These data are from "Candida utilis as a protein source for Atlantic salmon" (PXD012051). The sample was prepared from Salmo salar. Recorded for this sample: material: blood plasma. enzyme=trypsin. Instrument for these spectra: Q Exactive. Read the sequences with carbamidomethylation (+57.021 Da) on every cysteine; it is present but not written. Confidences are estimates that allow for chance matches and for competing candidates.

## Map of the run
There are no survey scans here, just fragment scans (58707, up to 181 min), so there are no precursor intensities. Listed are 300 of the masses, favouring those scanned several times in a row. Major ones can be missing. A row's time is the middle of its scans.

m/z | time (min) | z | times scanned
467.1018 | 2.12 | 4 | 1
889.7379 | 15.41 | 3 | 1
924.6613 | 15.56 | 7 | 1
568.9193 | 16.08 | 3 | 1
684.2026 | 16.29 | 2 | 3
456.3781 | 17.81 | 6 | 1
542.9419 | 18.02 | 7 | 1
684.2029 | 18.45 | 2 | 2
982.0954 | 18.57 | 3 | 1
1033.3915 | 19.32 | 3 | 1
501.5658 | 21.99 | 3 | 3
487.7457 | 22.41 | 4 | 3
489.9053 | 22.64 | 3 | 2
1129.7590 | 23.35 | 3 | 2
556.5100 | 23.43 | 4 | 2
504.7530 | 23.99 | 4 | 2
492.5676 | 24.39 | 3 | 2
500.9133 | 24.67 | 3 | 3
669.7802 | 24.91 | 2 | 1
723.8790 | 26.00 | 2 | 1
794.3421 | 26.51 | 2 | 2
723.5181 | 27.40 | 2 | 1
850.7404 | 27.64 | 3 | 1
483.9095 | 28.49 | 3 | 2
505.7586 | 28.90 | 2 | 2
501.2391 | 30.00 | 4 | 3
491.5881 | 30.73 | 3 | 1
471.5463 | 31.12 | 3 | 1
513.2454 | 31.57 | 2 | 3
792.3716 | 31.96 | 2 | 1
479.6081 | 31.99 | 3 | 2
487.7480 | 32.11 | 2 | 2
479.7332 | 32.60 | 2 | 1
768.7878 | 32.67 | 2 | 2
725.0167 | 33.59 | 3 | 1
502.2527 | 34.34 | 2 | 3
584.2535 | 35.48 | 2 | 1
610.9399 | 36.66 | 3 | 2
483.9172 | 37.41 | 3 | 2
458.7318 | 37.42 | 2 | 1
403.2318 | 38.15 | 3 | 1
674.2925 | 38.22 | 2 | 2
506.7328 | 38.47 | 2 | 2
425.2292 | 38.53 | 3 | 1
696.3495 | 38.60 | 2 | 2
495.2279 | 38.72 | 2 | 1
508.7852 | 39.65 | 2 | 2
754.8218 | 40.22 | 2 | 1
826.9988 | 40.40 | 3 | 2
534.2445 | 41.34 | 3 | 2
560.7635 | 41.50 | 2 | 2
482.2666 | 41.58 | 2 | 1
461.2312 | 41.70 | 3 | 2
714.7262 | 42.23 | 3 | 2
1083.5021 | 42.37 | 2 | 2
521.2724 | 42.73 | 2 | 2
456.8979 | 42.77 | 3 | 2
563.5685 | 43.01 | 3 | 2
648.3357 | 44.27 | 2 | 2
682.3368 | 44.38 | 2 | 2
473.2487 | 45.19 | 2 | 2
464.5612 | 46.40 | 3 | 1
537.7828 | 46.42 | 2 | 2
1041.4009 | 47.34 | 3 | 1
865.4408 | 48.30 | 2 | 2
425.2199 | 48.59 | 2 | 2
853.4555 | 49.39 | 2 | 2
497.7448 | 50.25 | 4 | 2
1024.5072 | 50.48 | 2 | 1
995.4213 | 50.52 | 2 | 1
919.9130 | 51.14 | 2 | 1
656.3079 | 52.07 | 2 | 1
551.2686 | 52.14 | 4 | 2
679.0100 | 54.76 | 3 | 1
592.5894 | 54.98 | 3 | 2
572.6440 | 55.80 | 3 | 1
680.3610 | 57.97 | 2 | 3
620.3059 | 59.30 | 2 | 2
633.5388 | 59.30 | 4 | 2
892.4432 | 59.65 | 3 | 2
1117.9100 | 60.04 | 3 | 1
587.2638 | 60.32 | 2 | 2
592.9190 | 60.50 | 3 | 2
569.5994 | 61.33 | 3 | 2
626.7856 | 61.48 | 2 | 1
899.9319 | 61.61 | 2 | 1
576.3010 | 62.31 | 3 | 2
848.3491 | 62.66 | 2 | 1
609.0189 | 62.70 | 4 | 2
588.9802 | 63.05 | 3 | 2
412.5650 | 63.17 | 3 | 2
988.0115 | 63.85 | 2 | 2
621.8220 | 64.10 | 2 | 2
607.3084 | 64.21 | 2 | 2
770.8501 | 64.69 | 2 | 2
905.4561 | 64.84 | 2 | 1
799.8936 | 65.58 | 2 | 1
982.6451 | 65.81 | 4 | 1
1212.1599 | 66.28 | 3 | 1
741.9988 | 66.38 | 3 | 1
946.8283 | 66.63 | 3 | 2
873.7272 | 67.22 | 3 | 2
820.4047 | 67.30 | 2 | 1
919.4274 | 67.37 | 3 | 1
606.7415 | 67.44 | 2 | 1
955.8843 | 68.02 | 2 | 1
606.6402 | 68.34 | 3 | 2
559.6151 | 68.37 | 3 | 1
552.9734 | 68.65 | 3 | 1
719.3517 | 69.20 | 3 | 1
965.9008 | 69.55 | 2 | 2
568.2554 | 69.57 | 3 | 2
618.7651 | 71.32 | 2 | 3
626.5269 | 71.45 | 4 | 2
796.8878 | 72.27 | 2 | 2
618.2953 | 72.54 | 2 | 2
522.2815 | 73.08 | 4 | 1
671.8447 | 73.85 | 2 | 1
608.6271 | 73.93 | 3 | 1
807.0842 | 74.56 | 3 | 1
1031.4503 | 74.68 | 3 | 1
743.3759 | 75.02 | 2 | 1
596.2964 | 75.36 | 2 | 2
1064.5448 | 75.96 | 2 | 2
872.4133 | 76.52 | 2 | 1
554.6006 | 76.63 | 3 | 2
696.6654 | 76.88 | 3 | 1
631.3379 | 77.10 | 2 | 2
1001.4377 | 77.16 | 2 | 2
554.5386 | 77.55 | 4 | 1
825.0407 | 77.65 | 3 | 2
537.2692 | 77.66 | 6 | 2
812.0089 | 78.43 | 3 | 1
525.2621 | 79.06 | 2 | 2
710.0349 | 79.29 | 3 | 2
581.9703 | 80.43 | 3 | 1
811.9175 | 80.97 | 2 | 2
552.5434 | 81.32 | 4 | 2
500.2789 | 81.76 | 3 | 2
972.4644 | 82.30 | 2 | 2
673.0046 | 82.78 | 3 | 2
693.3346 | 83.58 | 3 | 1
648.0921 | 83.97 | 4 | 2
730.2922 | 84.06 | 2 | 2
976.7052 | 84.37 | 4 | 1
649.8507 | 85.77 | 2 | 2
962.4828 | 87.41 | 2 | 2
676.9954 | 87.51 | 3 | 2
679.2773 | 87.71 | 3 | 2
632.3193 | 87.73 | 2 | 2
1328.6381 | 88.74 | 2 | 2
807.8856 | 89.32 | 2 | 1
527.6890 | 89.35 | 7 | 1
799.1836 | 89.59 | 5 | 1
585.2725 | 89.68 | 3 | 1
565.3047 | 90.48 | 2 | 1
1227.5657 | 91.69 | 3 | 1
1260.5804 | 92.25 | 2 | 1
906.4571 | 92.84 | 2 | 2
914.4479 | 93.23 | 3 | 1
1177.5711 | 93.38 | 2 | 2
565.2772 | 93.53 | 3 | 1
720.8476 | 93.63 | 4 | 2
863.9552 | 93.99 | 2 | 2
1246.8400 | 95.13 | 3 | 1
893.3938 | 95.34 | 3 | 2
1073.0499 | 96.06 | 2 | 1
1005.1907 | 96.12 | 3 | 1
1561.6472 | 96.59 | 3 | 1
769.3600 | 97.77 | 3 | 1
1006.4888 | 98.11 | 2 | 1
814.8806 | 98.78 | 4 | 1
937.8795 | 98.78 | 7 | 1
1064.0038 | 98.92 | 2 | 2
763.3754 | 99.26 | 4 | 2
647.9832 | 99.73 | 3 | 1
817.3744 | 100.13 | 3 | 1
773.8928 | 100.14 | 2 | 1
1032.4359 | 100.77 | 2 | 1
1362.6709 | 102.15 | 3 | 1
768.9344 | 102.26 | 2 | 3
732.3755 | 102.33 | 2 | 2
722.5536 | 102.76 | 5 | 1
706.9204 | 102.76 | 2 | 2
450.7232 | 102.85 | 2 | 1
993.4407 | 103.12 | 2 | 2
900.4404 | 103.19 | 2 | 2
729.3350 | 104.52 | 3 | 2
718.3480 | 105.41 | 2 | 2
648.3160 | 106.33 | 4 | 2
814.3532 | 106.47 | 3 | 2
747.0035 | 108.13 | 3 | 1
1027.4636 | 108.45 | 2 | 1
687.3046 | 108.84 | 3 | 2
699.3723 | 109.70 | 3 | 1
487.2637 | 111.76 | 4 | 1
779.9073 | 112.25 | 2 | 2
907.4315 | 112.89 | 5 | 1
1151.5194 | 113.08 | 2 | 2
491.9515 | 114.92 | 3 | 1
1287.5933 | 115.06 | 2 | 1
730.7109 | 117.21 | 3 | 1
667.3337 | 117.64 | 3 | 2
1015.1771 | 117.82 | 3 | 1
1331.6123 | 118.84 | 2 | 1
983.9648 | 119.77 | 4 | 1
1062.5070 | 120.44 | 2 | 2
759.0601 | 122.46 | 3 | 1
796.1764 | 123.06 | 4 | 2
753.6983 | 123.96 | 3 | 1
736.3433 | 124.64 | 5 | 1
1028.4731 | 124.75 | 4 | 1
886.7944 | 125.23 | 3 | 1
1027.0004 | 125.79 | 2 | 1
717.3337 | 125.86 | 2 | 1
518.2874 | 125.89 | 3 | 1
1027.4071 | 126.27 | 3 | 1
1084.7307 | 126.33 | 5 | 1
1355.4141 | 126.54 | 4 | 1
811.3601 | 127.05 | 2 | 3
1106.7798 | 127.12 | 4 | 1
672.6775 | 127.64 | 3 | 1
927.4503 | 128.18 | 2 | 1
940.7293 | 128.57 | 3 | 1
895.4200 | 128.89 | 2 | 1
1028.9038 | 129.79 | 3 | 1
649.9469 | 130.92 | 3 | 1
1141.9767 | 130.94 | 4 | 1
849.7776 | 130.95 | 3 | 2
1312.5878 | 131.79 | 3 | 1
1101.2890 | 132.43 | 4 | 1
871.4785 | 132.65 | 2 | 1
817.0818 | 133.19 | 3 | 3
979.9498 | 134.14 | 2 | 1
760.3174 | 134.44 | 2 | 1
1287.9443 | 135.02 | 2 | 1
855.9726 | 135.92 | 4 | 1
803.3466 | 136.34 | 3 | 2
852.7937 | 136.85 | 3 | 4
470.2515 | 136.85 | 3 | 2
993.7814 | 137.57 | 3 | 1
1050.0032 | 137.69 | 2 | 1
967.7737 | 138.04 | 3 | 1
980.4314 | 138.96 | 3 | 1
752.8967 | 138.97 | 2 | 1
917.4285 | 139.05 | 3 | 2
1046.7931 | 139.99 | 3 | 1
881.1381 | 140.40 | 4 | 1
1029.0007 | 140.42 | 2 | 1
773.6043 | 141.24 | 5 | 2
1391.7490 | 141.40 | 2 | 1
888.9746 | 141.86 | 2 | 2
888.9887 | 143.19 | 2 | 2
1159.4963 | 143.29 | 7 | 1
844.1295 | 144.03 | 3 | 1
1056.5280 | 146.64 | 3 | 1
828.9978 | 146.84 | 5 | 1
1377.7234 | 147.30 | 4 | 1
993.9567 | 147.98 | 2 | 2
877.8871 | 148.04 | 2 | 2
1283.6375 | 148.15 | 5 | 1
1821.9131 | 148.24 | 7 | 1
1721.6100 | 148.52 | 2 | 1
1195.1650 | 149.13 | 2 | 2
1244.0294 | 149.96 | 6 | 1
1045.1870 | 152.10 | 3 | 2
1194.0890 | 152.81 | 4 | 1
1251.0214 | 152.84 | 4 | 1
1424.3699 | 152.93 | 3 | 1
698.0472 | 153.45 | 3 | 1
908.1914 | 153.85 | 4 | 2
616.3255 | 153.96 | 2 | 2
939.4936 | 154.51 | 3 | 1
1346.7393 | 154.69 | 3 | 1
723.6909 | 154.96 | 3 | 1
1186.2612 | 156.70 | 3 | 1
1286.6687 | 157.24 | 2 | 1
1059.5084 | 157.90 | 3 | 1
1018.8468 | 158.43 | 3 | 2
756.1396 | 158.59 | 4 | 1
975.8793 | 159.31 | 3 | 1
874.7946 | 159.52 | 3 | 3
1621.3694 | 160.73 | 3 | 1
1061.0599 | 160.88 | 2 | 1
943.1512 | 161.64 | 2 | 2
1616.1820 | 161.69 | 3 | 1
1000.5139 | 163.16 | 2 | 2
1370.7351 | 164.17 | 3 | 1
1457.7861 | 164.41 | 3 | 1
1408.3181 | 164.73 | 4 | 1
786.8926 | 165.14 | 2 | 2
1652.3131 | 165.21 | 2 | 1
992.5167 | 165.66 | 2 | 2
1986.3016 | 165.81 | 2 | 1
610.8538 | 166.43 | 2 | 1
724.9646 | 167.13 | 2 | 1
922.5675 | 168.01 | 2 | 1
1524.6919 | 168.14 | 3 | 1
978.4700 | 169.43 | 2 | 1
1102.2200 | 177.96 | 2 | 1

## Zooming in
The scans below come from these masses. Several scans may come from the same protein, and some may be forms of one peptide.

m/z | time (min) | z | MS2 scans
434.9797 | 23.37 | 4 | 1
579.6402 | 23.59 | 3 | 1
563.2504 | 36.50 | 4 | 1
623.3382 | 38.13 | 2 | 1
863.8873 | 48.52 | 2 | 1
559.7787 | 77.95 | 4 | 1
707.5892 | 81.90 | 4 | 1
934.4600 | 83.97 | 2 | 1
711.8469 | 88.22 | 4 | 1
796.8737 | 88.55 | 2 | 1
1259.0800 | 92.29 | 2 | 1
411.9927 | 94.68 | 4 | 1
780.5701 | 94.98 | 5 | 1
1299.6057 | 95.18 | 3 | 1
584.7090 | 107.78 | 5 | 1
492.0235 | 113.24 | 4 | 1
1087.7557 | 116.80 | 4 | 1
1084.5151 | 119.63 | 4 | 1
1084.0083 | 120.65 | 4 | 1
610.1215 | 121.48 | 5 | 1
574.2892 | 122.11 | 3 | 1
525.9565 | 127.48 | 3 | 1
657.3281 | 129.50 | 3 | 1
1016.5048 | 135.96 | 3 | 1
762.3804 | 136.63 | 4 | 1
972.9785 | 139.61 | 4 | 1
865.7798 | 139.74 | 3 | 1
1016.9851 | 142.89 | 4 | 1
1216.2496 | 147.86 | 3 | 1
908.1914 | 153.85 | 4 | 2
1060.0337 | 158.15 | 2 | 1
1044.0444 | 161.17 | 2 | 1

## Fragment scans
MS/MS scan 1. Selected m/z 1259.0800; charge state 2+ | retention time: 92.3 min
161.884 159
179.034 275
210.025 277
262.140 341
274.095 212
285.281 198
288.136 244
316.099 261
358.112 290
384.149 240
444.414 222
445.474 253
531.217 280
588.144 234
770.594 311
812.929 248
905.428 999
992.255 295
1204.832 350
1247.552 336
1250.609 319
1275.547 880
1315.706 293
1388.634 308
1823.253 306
First choice: TWEQEMYHGLIHSPGNDFIDK (confidence 0.90)
Marked peaks: y2+ +DK 262.140, y8+ 905.428, b2+ +TW 288.136, b10+ 1275.547, b11+ +I 1388.634, a10+ 1247.552, int PGND 384.149, int PGNDF 531.217

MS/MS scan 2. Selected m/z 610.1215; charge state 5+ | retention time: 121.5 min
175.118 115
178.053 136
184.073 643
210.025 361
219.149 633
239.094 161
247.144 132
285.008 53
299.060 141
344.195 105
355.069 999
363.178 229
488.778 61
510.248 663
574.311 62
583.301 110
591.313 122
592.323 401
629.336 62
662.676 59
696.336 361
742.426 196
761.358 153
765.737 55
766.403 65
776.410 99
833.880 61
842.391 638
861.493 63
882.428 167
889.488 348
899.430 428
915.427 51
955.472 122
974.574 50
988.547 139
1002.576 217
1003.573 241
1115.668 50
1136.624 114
First choice: FVIDRPFLFLIYEHRTDCLVFMGR selected as M+2 (confidence 0.90)
Marked peaks: y1+ +R 175.118, y3+ +MG 363.178, y4+ +F 510.248, y7+ +CLV 882.428, y11++ 696.336, y13++ +YE 842.391, y15++ +LI 955.472, b2+ +FV 247.144, y13-NH3++ 833.880, a2+ 219.149

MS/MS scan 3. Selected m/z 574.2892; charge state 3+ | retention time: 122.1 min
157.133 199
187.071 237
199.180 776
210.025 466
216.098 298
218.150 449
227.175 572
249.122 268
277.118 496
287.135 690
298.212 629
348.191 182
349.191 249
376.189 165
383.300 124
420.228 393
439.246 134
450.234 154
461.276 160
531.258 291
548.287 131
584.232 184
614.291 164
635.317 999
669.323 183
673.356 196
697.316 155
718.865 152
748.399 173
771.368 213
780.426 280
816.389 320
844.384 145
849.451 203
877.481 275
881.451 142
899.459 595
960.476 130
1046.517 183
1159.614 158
First choice: ADVFELFPGTFQTVK and a sodium ion in place of a proton (+21.982 Da), position not fixed by the fragments (confidence 0.40)
Marked peaks: y7+ 780.426, y8+ +P 877.481, y8++ 439.246, b2+ +AD 187.071, b5+ +VFE[Cation:Na] 584.232, b6+ +L 697.316, b7+ +F 844.384, a6+ 669.323, a7+ 816.389

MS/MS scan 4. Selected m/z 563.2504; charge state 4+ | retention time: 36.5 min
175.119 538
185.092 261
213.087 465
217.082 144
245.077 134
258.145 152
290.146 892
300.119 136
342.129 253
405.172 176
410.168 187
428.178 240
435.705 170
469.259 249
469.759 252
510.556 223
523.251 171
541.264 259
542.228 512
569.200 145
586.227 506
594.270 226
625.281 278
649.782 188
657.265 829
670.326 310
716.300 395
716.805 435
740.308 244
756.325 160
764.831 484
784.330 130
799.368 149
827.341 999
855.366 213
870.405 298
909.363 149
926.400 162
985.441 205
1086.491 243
First choice: TSEGALYPDETTDAEKHDDR (confidence 0.99)
Marked peaks: y1+ +R 175.119, y2+ +D 290.146, y3+ +D 405.172, y4+ +H 542.228, y5+ +K 670.326, y6+ +E 799.368, y7+ +A 870.405, y7++ 435.705, y8+ +D 985.441, y9+ +T 1086.491, y10++ +T 594.270, y12++ +DE 716.300, y13++ +P 764.831, y11-H2O++ 649.782, y13-NH3++ 756.325, b3-H2O+ 300.119, b5-H2O+ 428.178, b6-H2O+ 541.264, int PD-CO 185.092, int PD 213.087, int SE 217.082, int DE 245.077, int EK 258.145, int PDE 342.129, y12++ isotope 716.805

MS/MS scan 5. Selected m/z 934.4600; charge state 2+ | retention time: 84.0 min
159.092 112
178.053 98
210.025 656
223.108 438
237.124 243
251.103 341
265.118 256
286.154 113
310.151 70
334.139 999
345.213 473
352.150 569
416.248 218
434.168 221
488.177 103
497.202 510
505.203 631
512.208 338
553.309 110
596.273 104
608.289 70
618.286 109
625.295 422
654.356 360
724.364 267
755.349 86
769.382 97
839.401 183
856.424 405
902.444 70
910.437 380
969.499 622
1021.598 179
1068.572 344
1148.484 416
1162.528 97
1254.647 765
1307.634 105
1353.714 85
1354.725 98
First choice: SYTYVWVLSDTHAPTK (confidence 0.90)
Marked peaks: y3+ +PTK 345.213, y4+ +A 416.248, y5+ +H 553.309, y6+ +T 654.356, y7+ +D 769.382, y8+ +S 856.424, y9+ +L 969.499, y10+ +V 1068.572, y11+ +W 1254.647, y12+ +V 1353.714, b2+ +SY 251.103, b3+ +T 352.150, b3-H2O+ 334.139, b4-H2O+ 497.202, b5-H2O+ 596.273, a2+ 223.108, int YT-CO 237.124, int YT 265.118, int VW 286.154, int THA 310.151, W immonium 159.092, y12+ isotope 1354.725

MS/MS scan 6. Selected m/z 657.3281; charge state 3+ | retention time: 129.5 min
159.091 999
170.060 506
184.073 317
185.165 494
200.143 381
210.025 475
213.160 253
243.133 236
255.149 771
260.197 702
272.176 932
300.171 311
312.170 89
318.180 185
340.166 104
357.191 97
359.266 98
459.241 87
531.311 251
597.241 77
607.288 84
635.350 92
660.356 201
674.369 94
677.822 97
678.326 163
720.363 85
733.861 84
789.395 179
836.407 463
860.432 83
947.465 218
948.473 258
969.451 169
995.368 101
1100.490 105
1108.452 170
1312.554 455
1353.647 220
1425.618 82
First choice: no reliable match

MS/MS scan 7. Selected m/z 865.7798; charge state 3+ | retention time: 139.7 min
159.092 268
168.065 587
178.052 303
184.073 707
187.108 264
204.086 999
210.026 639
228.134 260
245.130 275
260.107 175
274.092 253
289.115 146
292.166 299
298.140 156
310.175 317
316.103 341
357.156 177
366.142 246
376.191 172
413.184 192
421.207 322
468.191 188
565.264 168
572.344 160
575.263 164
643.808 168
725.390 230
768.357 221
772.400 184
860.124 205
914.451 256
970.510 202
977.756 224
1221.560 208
First choice: no peptide assigned

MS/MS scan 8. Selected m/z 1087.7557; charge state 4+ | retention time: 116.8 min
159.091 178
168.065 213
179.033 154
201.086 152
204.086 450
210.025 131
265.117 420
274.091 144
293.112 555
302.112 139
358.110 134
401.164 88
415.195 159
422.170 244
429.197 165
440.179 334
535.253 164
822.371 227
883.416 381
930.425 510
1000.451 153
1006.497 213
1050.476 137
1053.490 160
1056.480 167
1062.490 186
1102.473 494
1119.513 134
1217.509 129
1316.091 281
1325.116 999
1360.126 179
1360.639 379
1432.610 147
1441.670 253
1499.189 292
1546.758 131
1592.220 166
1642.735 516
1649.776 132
First choice: none found

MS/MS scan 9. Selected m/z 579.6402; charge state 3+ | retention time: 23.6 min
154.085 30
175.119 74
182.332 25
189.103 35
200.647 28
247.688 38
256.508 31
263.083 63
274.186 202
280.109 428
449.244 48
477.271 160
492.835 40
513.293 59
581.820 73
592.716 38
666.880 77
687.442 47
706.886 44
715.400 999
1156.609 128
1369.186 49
First choice: CFPAVHKPRPSGEVR (confidence 0.99)
Marked peaks: y1+ +R 175.119, y2+ +V 274.186, y8++ 449.244, y9++ +K 513.293, y10++ +H 581.820, y12++ +AV 666.880, y13++ +P 715.400, y13+++ 477.271, y13-NH3++ 706.886, a2+ 280.109

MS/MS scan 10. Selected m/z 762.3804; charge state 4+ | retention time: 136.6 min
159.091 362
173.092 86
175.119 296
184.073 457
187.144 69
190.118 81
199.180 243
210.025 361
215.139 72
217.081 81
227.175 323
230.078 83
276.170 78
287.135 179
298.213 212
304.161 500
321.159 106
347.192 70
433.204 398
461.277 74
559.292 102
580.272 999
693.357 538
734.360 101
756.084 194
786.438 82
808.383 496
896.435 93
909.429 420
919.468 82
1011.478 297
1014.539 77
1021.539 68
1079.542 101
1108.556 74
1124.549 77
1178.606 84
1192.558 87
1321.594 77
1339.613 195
First choice: FKLEQSYDLIDNLKEMGLTDLFEER (confidence 0.99)
Marked peaks: y1+ +R 175.119, y2+ +E 304.161, y3+ +E 433.204, y4+ +F 580.272, y5+ +L 693.357, y6+ +D 808.383, y7+ +T 909.429, y9+ +GL 1079.542, y11+ +EM 1339.613, y12++ +K 734.360, b2+ +FK 276.170, b8+ 1011.478, y2-NH3+ 287.135, y10-H2O+ 1192.558, int LT-CO 187.144, int LI-CO 199.180, int LT 215.139, int TD 217.081, int LI 227.175, int DN 230.078

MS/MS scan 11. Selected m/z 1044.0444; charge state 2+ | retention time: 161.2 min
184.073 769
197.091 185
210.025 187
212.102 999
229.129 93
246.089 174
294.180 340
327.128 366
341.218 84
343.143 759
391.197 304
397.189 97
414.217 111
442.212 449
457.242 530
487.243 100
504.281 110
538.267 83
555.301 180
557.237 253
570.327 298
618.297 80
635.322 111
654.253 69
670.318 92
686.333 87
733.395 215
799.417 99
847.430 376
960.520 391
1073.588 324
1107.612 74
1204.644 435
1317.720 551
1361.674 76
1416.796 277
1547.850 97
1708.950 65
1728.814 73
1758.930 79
First choice: NVDPNMVLMLLNYLYFK (confidence 0.90)
Marked peaks: y2+ +FK 294.180, y3+ +Y 457.242, y4+ +L 570.327, y5+ +Y 733.395, y6+ +N 847.430, y7+ +L 960.520, y8+ +L 1073.588, y9+ +M 1204.644, y10+ +L 1317.720, y11+ +V 1416.796, y12+ +M 1547.850, y14+ +PN 1758.930, b2-NH3+ 197.091, b6-NH3+ 654.253, int PN 212.102, int NM 246.089, int DPN 327.128, int LLN 341.218, int PNM 343.143, int LNY 391.197, int PNMV 442.212, int LLNY 504.281, int PNMVLM 686.333

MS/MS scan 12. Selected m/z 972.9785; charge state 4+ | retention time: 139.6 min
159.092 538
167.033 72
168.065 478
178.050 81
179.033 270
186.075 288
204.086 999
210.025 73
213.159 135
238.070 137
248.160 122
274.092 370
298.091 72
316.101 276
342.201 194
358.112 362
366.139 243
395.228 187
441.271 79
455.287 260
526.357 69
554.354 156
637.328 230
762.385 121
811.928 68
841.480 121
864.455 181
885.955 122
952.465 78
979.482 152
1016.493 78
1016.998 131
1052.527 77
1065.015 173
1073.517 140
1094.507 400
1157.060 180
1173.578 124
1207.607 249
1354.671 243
First choice: QKNVNKEFHMLATVFDENLSWFLDDNINQFTK selected as M+3 (confidence 0.80)
Marked peaks: y2+ +TK 248.160, y3+ +F 395.228, y5+ +NQ 637.328, y7+ +NI 864.455, y8+ +D 979.482, y9+ +D 1094.507, y11+ +FL 1354.671, b17++ 1016.493, b18++ +N 1073.517, b20++ +LS 1173.578, b13-H2O++ 762.385, b14-H2O++ 811.928, b15-NH3++ 885.955, b18-NH3++ 1065.015, W immonium 159.092, b17++ isotope 1016.998

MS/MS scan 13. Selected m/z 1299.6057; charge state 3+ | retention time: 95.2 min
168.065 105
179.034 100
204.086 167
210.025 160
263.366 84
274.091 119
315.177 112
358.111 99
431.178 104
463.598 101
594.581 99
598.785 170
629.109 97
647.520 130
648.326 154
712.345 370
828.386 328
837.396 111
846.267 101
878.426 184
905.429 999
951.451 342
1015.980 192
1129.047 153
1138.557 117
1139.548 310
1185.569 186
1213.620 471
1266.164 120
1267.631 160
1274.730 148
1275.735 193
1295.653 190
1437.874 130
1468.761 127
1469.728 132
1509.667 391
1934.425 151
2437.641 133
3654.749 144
First choice: ASRPFSMQPHGVQYSVEQSGTLYYNELEESYTAK (confidence 0.90)
Marked peaks: y12+ 1509.667, b3+ +ASR 315.177, b8+ 905.429, b10+ +PH 1139.548, b11++ +G 598.785, b12+ +V 1295.653, b12++ 648.326, b13++ +Q 712.345, b15++ +YS 837.396, b17++ +VE 951.451, b15-H2O++ 828.386, b16-NH3++ 878.426, b21-H2O++ 1129.047, b22-H2O++ 1185.569, a12+ 1267.631

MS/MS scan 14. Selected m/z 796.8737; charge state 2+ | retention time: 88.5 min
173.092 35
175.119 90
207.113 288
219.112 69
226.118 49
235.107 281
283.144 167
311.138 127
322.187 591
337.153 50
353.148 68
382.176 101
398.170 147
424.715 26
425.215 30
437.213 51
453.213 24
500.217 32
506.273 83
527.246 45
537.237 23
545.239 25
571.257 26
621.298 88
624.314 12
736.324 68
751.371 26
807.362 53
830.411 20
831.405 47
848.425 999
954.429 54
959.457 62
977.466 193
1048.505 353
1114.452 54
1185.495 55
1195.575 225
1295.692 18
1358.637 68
First choice: AYYFAEPQSVDFR (confidence 0.99)
Marked peaks: y1+ +R 175.119, y2+ +F 322.187, y3+ +D 437.213, y6+ +QSV 751.371, y7+ +P 848.425, y7++ 424.715, y8+ +E 977.466, y9+ +A 1048.505, y10+ +F 1195.575, y11+ +Y 1358.637, b2+ +AY 235.107, b3+ +Y 398.170, b4+ +F 545.239, y7-H2O+ 830.411, y7-NH3+ 831.405, y8-H2O+ 959.457, a2+ 207.113, int FA 219.112, int PQ 226.118, int YF-CO 283.144, int YF 311.138, int YFA 382.176, int PQSVD 527.246

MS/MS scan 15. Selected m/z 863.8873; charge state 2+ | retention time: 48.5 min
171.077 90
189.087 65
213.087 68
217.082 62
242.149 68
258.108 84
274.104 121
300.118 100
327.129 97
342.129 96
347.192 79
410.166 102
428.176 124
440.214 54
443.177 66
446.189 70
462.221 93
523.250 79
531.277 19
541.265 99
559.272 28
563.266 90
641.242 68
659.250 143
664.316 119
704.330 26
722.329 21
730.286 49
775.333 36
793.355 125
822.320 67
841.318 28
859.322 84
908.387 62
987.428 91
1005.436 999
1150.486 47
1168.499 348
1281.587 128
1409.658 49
Compared with scan 4, this peptide measures about 523.21 Da lighter. Moved by the same mass: scan 4's y7+ to 347.192 (y3+ here), y8+ to 462.221 (y4+ here), y9+ to 563.266 (y5+ here).
First choice: TSEGALYPDETTDAEK (confidence 0.99)
Marked peaks: y3+ +AEK 347.192, y4+ +D 462.221, y5+ +T 563.266, y6+ +T 664.316, y7+ +E 793.355, y8+ +D 908.387, y9+ +P 1005.436, y10+ +Y 1168.499, y11+ +L 1281.587, y13+ +GA 1409.658, b2+ +TS 189.087, b5+ +EGA 446.189, b6+ +L 559.272, b7+ +Y 722.329, y9-H2O+ 987.428, y10-H2O+ 1150.486, b2-H2O+ 171.077, b3-H2O+ 300.118, b5-H2O+ 428.176, b6-H2O+ 541.265, b7-H2O+ 704.330, a6+ 531.277, int PD 213.087, int SE 217.082, int GAL 242.149, int EGA 258.108, int SEG 274.104, int PDE 342.129, int PDET 443.177, int PDETTD 659.250

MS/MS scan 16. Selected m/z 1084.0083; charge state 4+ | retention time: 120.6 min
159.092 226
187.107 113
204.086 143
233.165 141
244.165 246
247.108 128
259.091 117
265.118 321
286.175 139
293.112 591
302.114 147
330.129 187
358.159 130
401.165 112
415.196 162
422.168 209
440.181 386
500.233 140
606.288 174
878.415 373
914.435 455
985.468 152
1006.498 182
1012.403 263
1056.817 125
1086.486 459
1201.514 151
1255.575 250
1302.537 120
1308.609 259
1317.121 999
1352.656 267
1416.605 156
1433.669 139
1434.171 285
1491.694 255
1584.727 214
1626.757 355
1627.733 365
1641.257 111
First choice: EYFIAAEEVLWDYAPSQVN[Deamidated]HGTGKPLNTDGDSETFFQR (confidence 0.70); or EYFIAAEEVLWDYAPSQ[Deamidated]VNHGTGKPLNTDGDSETFFQR (confidence 0.15)
The peaks do not settle the modification site.
Marked peaks for the leading candidate: y7+ 914.435, y9+ +GD 1086.486, y10+ +D 1201.514, y11+ +T 1302.537, y12+ +N 1416.605, y14+ +PL 1626.757, y18++ 985.468, y24++ 1317.121, y24+++ 878.415, y25++ +A 1352.656, y26++ +Y 1434.171, y27++ +D 1491.694, y28++ +W 1584.727, y28+++ 1056.817, y29++ +L 1641.257, b2+ +EY 293.112, b3+ +F 440.181, y24-NH3++ 1308.609, b3-H2O+ 422.168, b5-H2O+ 606.288, a2+ 265.118, int EE 259.091, int WD 302.114, int AEE 330.129, int EEV 358.159, int AAEE 401.165, int LWD 415.196, W immonium 159.092

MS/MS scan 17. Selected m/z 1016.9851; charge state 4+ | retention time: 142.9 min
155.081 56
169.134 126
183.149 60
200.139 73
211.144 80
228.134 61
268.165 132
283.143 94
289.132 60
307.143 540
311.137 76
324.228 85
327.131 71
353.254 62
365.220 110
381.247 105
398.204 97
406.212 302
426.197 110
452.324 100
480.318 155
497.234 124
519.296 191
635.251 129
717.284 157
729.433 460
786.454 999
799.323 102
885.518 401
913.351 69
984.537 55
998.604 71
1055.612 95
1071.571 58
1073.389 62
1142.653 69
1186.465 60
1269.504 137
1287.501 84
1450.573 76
First choice: DGGPVADDADCITYFYYSAVDPVKDTSSGLVGPLLVCK (confidence 0.90)
Marked peaks: y2+ +CK 307.143, y3+ +V 406.212, y4+ +L 519.296, y6+ +PL 729.433, y6++ 365.220, y7+ +G 786.454, y8+ +V 885.518, y9+ +L 998.604, y10+ +G 1055.612, y11+ +S 1142.653, y21++ 1071.571, b4+ 327.131, b5+ +V 426.197, b6+ +A 497.234, b10+ 913.351, b11+ +C 1073.389, b12+ +I 1186.465, b13+ +T 1287.501, b14+ +Y 1450.573, y2-H2O+ 289.132, b13-H2O+ 1269.504, a5+ 398.204, int GP 155.081, int PL-CO 183.149, int PL 211.144, int PVA 268.165, int YF-CO 283.143, int YF 311.137, int PLL 324.228, int GPLL 381.247

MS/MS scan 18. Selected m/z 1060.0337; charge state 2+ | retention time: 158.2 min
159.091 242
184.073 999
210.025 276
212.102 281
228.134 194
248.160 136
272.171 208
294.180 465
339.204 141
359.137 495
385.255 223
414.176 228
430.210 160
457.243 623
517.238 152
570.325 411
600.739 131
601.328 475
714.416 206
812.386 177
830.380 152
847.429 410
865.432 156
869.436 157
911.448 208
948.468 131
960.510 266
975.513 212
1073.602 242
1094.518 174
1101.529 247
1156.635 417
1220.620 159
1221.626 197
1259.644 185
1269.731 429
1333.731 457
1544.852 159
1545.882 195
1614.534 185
Compared with scan 11, the neutral mass is about 31.98 Da heavier. The peaks in common include scan 11's y2+, y3+, y4+, y6+, y7+ and y8+.
First choice: NVDPNM[Oxidation]VLM[Oxidation]LLNYLYFK (confidence 0.99)
Marked peaks: y2+ +FK 294.180, y3+ +Y 457.243, y4+ +L 570.325, y6+ +NY 847.429, y7+ +L 960.510, y8+ +L 1073.602, y9+ +M[Oxidation] 1220.620, y10+ +L 1333.731, y9-CH4SO+ 1156.635, int PNM[Oxidation] 359.137, y9+ isotope 1221.626

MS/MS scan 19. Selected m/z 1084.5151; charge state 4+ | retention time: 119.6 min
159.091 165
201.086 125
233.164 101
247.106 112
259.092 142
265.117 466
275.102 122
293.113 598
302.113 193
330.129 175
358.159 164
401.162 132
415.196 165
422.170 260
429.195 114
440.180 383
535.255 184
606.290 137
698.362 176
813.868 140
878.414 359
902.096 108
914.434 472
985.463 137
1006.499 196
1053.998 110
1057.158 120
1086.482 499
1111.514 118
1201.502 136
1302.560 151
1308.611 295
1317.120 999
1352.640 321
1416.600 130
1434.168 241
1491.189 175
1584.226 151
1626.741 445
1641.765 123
First choice: EYFIAAEEVLWDYAPSQVN[Deamidated]HGTGKPLNTDGDSETFFQR selected as M+2 (confidence 0.45); or EYFIAAEEVLWDYAPSQVNHGTGKPLNTDGDSETFFQR selected as M+3 (confidence 0.40)
The 1 Da shift has two readings: isotope or deamidation.
Marked peaks for the leading candidate: y5+ 698.362, y7+ +SE 914.434, y9+ +GD 1086.482, y10+ +D 1201.502, y11+ +T 1302.560, y12+ +N 1416.600, y14+ +PL 1626.741, y14++ 813.868, y18++ 985.463, y19++ +H 1053.998, y20++ +N[Deamidated] 1111.514, y24++ 1317.120, y24+++ 878.414, y25++ +A 1352.640, y25+++ 902.096, y26++ +Y 1434.168, b2+ +EY 293.113, b3+ +F 440.180, y24-NH3++ 1308.611, b2-H2O+ 275.102, b3-H2O+ 422.170, b4-H2O+ 535.255, b5-H2O+ 606.290, a2+ 265.117, int AE 201.086, int EE 259.092, int WD 302.113, int AEE 330.129, int EEV 358.159, int LWD 415.196, W immonium 159.091

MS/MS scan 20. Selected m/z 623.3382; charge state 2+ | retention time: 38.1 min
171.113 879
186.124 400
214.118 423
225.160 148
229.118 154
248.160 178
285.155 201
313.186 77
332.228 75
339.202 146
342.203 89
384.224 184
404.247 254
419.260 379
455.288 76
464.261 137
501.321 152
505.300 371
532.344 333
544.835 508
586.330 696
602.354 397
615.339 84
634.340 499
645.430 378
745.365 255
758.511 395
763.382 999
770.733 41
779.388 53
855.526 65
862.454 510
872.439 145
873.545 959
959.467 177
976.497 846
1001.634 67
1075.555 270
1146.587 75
First choice: VAVTGTTDPEKK (confidence 0.90)
Marked peaks: y3+ +EKK 404.247, y9+ 976.497, y10+ +V 1075.555, y11+ +A 1146.587, b2+ +VA 171.113, b8+ 745.365, y9-NH3+ 959.467

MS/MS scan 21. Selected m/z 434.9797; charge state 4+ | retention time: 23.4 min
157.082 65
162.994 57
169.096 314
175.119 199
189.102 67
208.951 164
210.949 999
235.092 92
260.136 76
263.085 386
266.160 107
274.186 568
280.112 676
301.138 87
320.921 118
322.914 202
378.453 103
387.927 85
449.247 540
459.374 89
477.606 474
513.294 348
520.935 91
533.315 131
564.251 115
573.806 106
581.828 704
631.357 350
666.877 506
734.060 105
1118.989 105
Same neutral mass as scan 9, in a different charge state and at about the same time. Recurring here: that scan's y1+, y2+, y8++, y9++, y10++ and y12++.
First choice: CFPAVHKPRPSGEVR (confidence 0.99)
Marked peaks: y1+ +R 175.119, y2+ +V 274.186, y8++ 449.247, y9++ +K 513.294, y10++ +H 581.828, y11++ +V 631.357, y12++ +A 666.877, a2+ 280.112, int PA 169.096, int HK 266.160, int PAVHK 533.315

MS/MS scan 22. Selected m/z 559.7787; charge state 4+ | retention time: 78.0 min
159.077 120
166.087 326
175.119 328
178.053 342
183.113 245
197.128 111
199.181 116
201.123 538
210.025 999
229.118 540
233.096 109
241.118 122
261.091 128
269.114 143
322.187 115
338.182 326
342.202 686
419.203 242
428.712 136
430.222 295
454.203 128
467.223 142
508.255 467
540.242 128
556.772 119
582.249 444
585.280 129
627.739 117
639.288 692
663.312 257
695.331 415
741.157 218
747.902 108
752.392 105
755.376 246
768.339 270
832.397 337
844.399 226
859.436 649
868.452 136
First choice: SADMQHLGILGPM[Oxidation]IHADIGDK selected as M+1 (confidence 0.75)
Marked peaks: y7+ 755.376, y8+ +I 868.452, y9++ +M[Oxidation] 508.255, y10++ +P 556.772, y11++ +G 585.280, b2+ +SA 159.077

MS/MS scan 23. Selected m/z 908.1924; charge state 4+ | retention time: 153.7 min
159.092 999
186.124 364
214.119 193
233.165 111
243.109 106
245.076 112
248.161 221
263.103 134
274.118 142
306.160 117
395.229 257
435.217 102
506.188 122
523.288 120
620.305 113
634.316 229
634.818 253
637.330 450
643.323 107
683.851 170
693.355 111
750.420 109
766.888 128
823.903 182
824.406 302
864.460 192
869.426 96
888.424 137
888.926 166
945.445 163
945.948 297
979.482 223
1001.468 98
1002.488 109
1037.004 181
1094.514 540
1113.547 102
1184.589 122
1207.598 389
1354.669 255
First choice: NVNKEFHMLATVFDENLSWFLDDNINQFTK (confidence 0.99)
Marked peaks: y2+ +TK 248.161, y3+ +F 395.229, y4+ +Q 523.288, y5+ +N 637.330, y6+ +I 750.420, y7+ +N 864.460, y8+ +D 979.482, y9+ +D 1094.514, y10+ +L 1207.598, y11+ +F 1354.669, b2+ +NV 214.119, b7+ 869.426, b7++ 435.217, b9+ +ML 1113.547, b10+ +A 1184.589, b11++ +T 643.323, b14++ +VFD 823.903, b15++ +E 888.424, b16++ +N 945.445, y5-NH3+ 620.305, b11-H2O++ 634.316, b12-H2O++ 683.851, a2+ 186.124, int NQ 243.109, int DE 245.076, int FD 263.103, int SW 274.118, int FDEN 506.188, W immonium 159.092, b11-H2O++ isotope 634.818, b14++ isotope 824.406, b15++ isotope 888.926, b16++ isotope 945.948

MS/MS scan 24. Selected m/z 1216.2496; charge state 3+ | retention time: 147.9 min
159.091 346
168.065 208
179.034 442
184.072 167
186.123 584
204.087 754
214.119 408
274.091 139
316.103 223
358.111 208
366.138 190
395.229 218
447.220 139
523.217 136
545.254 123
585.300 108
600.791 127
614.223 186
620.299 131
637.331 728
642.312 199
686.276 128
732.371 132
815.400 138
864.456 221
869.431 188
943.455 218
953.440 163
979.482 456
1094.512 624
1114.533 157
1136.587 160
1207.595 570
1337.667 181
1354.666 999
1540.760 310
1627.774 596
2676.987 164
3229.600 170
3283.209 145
First choice: NVNKEFHM[Oxidation]LATVFDENLSWFLDDNINQFTK selected as M+1 (confidence 0.98)
Marked peaks: y3+ +FTK 395.229, y5+ +NQ 637.331, y7+ +NI 864.456, y8+ +D 979.482, y9+ +D 1094.512, y10+ +L 1207.595, y11+ +F 1354.666, y13+ +SW 1627.774, b2+ +NV 214.119, b5+ +NKE 585.300, b6+ +F 732.371, b7+ +H 869.431, b10++ +M[Oxidation]LA 600.791, b16++ 953.440, y5-NH3+ 620.299, b10-CH4SO+ 1136.587, b11-H2O++ 642.312, a2+ 186.123, int FHM[Oxidation]L 545.254, W immonium 159.091

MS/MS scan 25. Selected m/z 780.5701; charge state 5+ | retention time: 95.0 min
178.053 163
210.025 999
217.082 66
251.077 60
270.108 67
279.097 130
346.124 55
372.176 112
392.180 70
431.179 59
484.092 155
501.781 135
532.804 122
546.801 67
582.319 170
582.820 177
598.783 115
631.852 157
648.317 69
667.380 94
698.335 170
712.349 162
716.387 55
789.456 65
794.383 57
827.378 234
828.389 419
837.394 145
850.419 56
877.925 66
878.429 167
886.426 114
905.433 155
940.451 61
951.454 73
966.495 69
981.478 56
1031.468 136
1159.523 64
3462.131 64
First choice: ASRPFSMQPHGVQYSVEQSGTLYYNELEESYTAK selected as M+2 (confidence 0.85)
Marked peaks: y6+ 698.335, y7+ +E 827.378, y8+ +L 940.451, b8+ 905.433, b11++ +PHG 598.783, b12++ +V 648.317, b13++ +Q 712.349, b15++ +YS 837.394, b17++ +VE 951.454, b15-H2O++ 828.389, b16-H2O++ 877.925, int EES 346.124, int ELE 372.176, b16-H2O++ isotope 878.429

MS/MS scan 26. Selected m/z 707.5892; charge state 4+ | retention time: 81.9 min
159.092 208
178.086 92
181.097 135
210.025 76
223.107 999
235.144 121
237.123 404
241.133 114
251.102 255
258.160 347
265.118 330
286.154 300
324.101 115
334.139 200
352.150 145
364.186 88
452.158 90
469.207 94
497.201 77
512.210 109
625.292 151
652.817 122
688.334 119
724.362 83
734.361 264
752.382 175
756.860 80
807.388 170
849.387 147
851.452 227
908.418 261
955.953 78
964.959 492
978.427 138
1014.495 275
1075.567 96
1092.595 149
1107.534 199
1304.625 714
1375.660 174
Relative to scan 5, the neutral mass is about 959.42 Da heavier. The peaks in common include scan 5's b2+ and b3+. Shifted by that mass: scan 5's y3+ to 1304.625 (y11+ here), y4+ to 1375.660 (y12+ here).
First choice: SYTYVWVLSDTHAPTKEDTNCLAR (confidence 0.99)
Marked peaks: y6+ 734.361, y7+ +D 849.387, y8+ +E 978.427, y11+ +PTK 1304.625, y11++ 652.817, y12+ +A 1375.660, y12++ 688.334, y13++ +H 756.860, y14++ +T 807.388, y16++ +SD 908.418, y17++ +L 964.959, y18++ +V 1014.495, y19++ +W 1107.534, b2+ +SY 251.102, b3+ +T 352.150, y17-H2O++ 955.953, b3-H2O+ 334.139, b4-H2O+ 497.201, a2+ 223.107, int YT-CO 237.123, int VW-CO 258.160, int YT 265.118, int VW 286.154, int TYV 364.186, W immonium 159.092

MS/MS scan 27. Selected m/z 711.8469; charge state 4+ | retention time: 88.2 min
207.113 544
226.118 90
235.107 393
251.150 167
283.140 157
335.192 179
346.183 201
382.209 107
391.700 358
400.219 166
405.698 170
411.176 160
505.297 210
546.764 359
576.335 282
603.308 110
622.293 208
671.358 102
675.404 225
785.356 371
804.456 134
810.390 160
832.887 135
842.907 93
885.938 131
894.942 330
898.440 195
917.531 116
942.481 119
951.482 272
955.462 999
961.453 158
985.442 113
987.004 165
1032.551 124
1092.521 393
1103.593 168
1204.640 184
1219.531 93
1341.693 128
First choice: GDKVSWHLSGLGSEADIHGLYFEGNR (confidence 0.90)
Marked peaks: y3+ +GNR 346.183, y5+ +FE 622.293, y6+ +Y 785.356, y7+ +L 898.440, y8+ +G 955.462, y9+ +H 1092.521, y9++ 546.764, y10++ +I 603.308, y15++ 832.887, y18++ +SGL 961.453, b4+ 400.219, b7+ +SWH 810.390, b7++ 405.698, b3-H2O+ 283.140, b4-H2O+ 382.209, int HL 251.150, int SWH 411.176
Looks chimeric with: YALSQMTHTADLEVAGLSTK/3 at m/z 712.69, with b2+ 235.107, y3+ 335.192, y5+ 505.297, y6+ 576.335, y7+ 675.404, y9+ 917.531, y10+ 1032.551, y11+ 1103.593, y12+ 1204.640, y13+ 1341.693

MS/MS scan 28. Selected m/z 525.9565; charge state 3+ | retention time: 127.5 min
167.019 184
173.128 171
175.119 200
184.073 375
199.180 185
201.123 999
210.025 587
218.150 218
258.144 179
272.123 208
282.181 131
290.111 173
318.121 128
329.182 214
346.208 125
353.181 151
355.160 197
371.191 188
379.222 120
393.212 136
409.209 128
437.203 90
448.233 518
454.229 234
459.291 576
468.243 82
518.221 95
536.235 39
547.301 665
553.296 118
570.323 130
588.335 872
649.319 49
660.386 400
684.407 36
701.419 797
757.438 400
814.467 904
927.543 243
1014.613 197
First choice: DLYSGLIGPLVICR (confidence 0.99)
Marked peaks: y1+ +R 175.119, y3+ +IC 448.233, y4+ +V 547.301, y5+ +L 660.386, y6+ +P 757.438, y6++ 379.222, y7+ +G 814.467, y8+ +I 927.543, b5+ 536.235, b6+ +L 649.319, y2-NH3+ 318.121, b5-H2O+ 518.221, a2+ 201.123, int SGL 258.144

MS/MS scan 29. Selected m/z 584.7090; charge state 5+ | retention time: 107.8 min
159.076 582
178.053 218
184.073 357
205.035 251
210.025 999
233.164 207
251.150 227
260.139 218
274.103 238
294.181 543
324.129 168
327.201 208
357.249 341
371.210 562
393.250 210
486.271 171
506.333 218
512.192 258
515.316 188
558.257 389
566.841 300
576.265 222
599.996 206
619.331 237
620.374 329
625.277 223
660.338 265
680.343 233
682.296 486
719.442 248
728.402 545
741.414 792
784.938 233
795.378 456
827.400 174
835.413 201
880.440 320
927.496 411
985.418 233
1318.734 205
First choice: SADMQHLGILGPMIHADIGDKVNIVFK (confidence 0.90)
Marked peaks: y2+ +FK 294.181, y3+ +V 393.250, y4+ +I 506.333, y5+ +N 620.374, y6+ +V 719.442, y10++ 566.841, y12+ +AD 1318.734, y13++ +H 728.402, y14++ +I 784.938, y17++ +GPM 927.496, b2+ +SA 159.076, b3+ +D 274.103, int HAD 324.129, int VNI 327.201, int DMQH 512.192

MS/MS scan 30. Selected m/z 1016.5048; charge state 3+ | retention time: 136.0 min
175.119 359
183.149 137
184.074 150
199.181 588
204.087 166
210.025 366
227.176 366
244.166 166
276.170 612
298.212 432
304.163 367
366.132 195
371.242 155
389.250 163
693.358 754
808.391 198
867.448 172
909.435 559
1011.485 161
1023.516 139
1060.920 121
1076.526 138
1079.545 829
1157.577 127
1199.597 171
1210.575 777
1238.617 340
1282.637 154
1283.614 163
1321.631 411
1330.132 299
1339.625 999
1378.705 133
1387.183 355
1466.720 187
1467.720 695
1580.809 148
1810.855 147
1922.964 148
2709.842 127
First choice: FKLEQSYDLIDNLKEMGLTDLFEER selected as M+1 (confidence 0.40); or FKLEQSYDLIDN[Deamidated]LKEMGLTDLFEER (confidence 0.40)
The 1 Da shift has two readings: isotope or deamidation.
Marked peaks for the leading candidate: y1+ +R 175.119, y2+ +E 304.163, y5+ +LFE 693.358, y6+ +D 808.391, y7+ +T 909.435, y9+ +GL 1079.545, y10+ +M 1210.575, y11+ +E 1339.625, y12+ +K 1467.720, y13+ +L 1580.809, y16+ +IDN 1922.964, y19++ +YDL 1157.577, b2+ +FK 276.170, b3+ +L 389.250, b8+ 1011.485, b12+ 1466.720, y11-H2O+ 1321.631, b3-H2O+ 371.242, int LI-CO 199.181, int LI 227.176, int SYD 366.132

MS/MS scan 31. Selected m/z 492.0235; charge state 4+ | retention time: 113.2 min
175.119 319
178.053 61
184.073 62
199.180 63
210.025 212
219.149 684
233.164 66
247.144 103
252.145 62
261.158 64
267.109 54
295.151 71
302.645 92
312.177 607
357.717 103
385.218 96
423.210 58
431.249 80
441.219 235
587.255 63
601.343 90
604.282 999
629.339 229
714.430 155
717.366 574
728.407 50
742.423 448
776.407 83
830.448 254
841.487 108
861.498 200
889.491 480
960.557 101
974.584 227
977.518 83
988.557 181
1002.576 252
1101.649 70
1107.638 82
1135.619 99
First choice: FVIDRPFLFLIYEHR (confidence 0.99)
Marked peaks: y1+ +R 175.119, y2+ +H 312.177, y3+ +E 441.219, y4+ +Y 604.282, y4++ 302.645, y5+ +I 717.366, y6+ +L 830.448, y7+ +F 977.518, b2+ +FV 247.144, b6+ 728.407, b8+ +FL 988.557, b9+ +F 1135.619, y2-NH3+ 295.151, y3-H2O+ 423.210, y4-NH3+ 587.255, a2+ 219.149, a9+ 1107.638, int FL-CO 233.164, int FL 261.158, int EH 267.109, int IDR 385.218

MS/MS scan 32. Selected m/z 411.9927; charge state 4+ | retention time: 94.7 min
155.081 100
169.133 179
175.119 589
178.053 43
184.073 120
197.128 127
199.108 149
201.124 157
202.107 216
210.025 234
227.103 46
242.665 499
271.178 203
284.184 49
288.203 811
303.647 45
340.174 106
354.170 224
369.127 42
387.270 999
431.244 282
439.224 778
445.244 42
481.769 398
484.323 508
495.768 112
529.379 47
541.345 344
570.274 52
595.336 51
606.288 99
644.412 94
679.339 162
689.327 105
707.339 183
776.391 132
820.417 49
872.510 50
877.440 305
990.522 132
First choice: TPEELHLGILGPVIR selected as M+1 (confidence 0.99)
Marked peaks: y1+ +R 175.119, y2+ +I 288.203, y3+ +V 387.270, y4+ +P 484.323, y4++ 242.665, y5+ +G 541.345, y5++ 271.178, b2+ +TP 199.108, b5+ +EEL 570.274, b6+ +H 707.339, b6++ 354.170, b7+ +L 820.417, b8+ +G 877.440, b8++ 439.224, b9+ +I 990.522, b9++ 495.768, b6-H2O+ 689.327, a6+ 679.339, int GP 155.081, int PV-CO 169.133, int PV 197.128, int PE 227.103, int PEELH 606.288

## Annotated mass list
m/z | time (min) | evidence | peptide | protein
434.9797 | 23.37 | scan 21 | CFPAVHKPRPSGEVR | ferroxidase (A0A1S3KL83)
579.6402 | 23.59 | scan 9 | CFPAVHKPRPSGEVR | ferroxidase (A0A1S3KL83)
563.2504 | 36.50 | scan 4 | TSEGALYPDETTDAEKHDDR | ferroxidase (A0A1S3KL83)
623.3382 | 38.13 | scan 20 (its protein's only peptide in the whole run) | VAVTGTTDPEKK | Centrosome and spindle pole-associated protein 1-like isoform X1 (A0A1S3R2T8) (rests on one peptide)
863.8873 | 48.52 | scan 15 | TSEGALYPDETTDAEK | ferroxidase (A0A1S3KL83)
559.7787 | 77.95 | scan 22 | SADMQHLGILGPM[Oxidation]IHADIGDK selected as M+1 (uncertain) | ferroxidase (A0A1S3KL83), if the peptide is right
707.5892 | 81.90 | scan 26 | SYTYVWVLSDTHAPTKEDTNCLAR | ferroxidase (A0A1S3KL83)
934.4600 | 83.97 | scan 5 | SYTYVWVLSDTHAPTK | ferroxidase (A0A1S3KL83)
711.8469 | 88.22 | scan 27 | GDKVSWHLSGLGSEADIHGLYFEGNR | ferroxidase (A0A1S3KL83)
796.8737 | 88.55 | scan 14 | AYYFAEPQSVDFR | Heparin cofactor 2 (A0A1S3RLE8)
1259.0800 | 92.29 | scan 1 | TWEQEMYHGLIHSPGNDFIDK | ferroxidase (A0A1S3KL83)
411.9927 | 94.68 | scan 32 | TPEELHLGILGPVIR selected as M+1 | ferroxidase (A0A1S3KL83)
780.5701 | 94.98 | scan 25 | ASRPFSMQPHGVQYSVEQSGTLYYNELEESYTAK selected as M+2 | ferroxidase (A0A1S3KL83)
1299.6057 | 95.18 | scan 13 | ASRPFSMQPHGVQYSVEQSGTLYYNELEESYTAK | ferroxidase (A0A1S3KL83)
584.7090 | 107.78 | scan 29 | SADMQHLGILGPMIHADIGDKVNIVFK | ferroxidase (A0A1S3KL83)
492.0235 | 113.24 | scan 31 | FVIDRPFLFLIYEHR | Heparin cofactor 2 (A0A1S3RLE8)
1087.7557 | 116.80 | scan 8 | unknown | -
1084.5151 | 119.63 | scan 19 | EYFIAAEEVLWDYAPSQVN[Deamidated]HGTGKPLNTDGDSETFFQR selected as M+2 (uncertain) | ferroxidase (A0A1S3KL83)
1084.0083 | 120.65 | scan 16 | EYFIAAEEVLWDYAPSQVN[Deamidated]HGTGKPLNTDGDSETFFQR (site uncertain) | ferroxidase (A0A1S3KL83)
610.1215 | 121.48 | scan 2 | FVIDRPFLFLIYEHRTDCLVFMGR selected as M+2 | Heparin cofactor 2 (A0A1S3RLE8)
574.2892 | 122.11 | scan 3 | ADVFELFPGTFQTVK and a sodium ion in place of a proton (+21.982 Da), position not fixed by the fragments (only a guess) | ferroxidase (A0A1S3KL83), if the peptide is right
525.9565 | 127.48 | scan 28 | DLYSGLIGPLVICR | ferroxidase (A0A1S3KL83)
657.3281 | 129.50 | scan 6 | unknown | -
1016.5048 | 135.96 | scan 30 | FKLEQSYDLIDNLKEMGLTDLFEER selected as M+1 (only a guess) | Heparin cofactor 2 (A0A1S3RLE8), if the peptide is right
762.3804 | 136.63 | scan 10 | FKLEQSYDLIDNLKEMGLTDLFEER | Heparin cofactor 2 (A0A1S3RLE8)
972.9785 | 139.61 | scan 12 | QKNVNKEFHMLATVFDENLSWFLDDNINQFTK selected as M+3 (uncertain) | ferroxidase (A0A1S3KL83), if the peptide is right
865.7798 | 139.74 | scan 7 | unknown | -
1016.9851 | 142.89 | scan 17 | DGGPVADDADCITYFYYSAVDPVKDTSSGLVGPLLVCK | ferroxidase (A0A1S3KL83)
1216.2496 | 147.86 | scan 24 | NVNKEFHM[Oxidation]LATVFDENLSWFLDDNINQFTK selected as M+1 | ferroxidase (A0A1S3KL83)
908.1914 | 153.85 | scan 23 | NVNKEFHMLATVFDENLSWFLDDNINQFTK | ferroxidase (A0A1S3KL83)
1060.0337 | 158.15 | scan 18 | NVDPNM[Oxidation]VLM[Oxidation]LLNYLYFK | Heparin cofactor 2 (A0A1S3RLE8)
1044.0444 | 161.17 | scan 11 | NVDPNMVLMLLNYLYFK | Heparin cofactor 2 (A0A1S3RLE8)

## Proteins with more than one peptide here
- Scans 1, 4, 5, 9, 13, 15, 16, 17, 19, 21, 23, 24, 25, 26, 27, 28, 29 and 32: 14 peptides of ferroxidase (cp, A0A1S3KL83). These scans cover residues 132-151, 157-180, 401-453, 482-496, 511-544, 579-616, 627-656, 693-718, 804-824, 853-879 and 942-955 of its 1122 residues. Scans 3, 12 and 22 may belong here too.
- Scans 2, 10, 11, 14, 18 and 31: 5 peptides of Heparin cofactor 2 (LOC106603687, A0A1S3RLE8). These scans cover residues 256-268, 294-310, 411-435 and 483-506 of its 513 residues. Scan 30 may belong here too.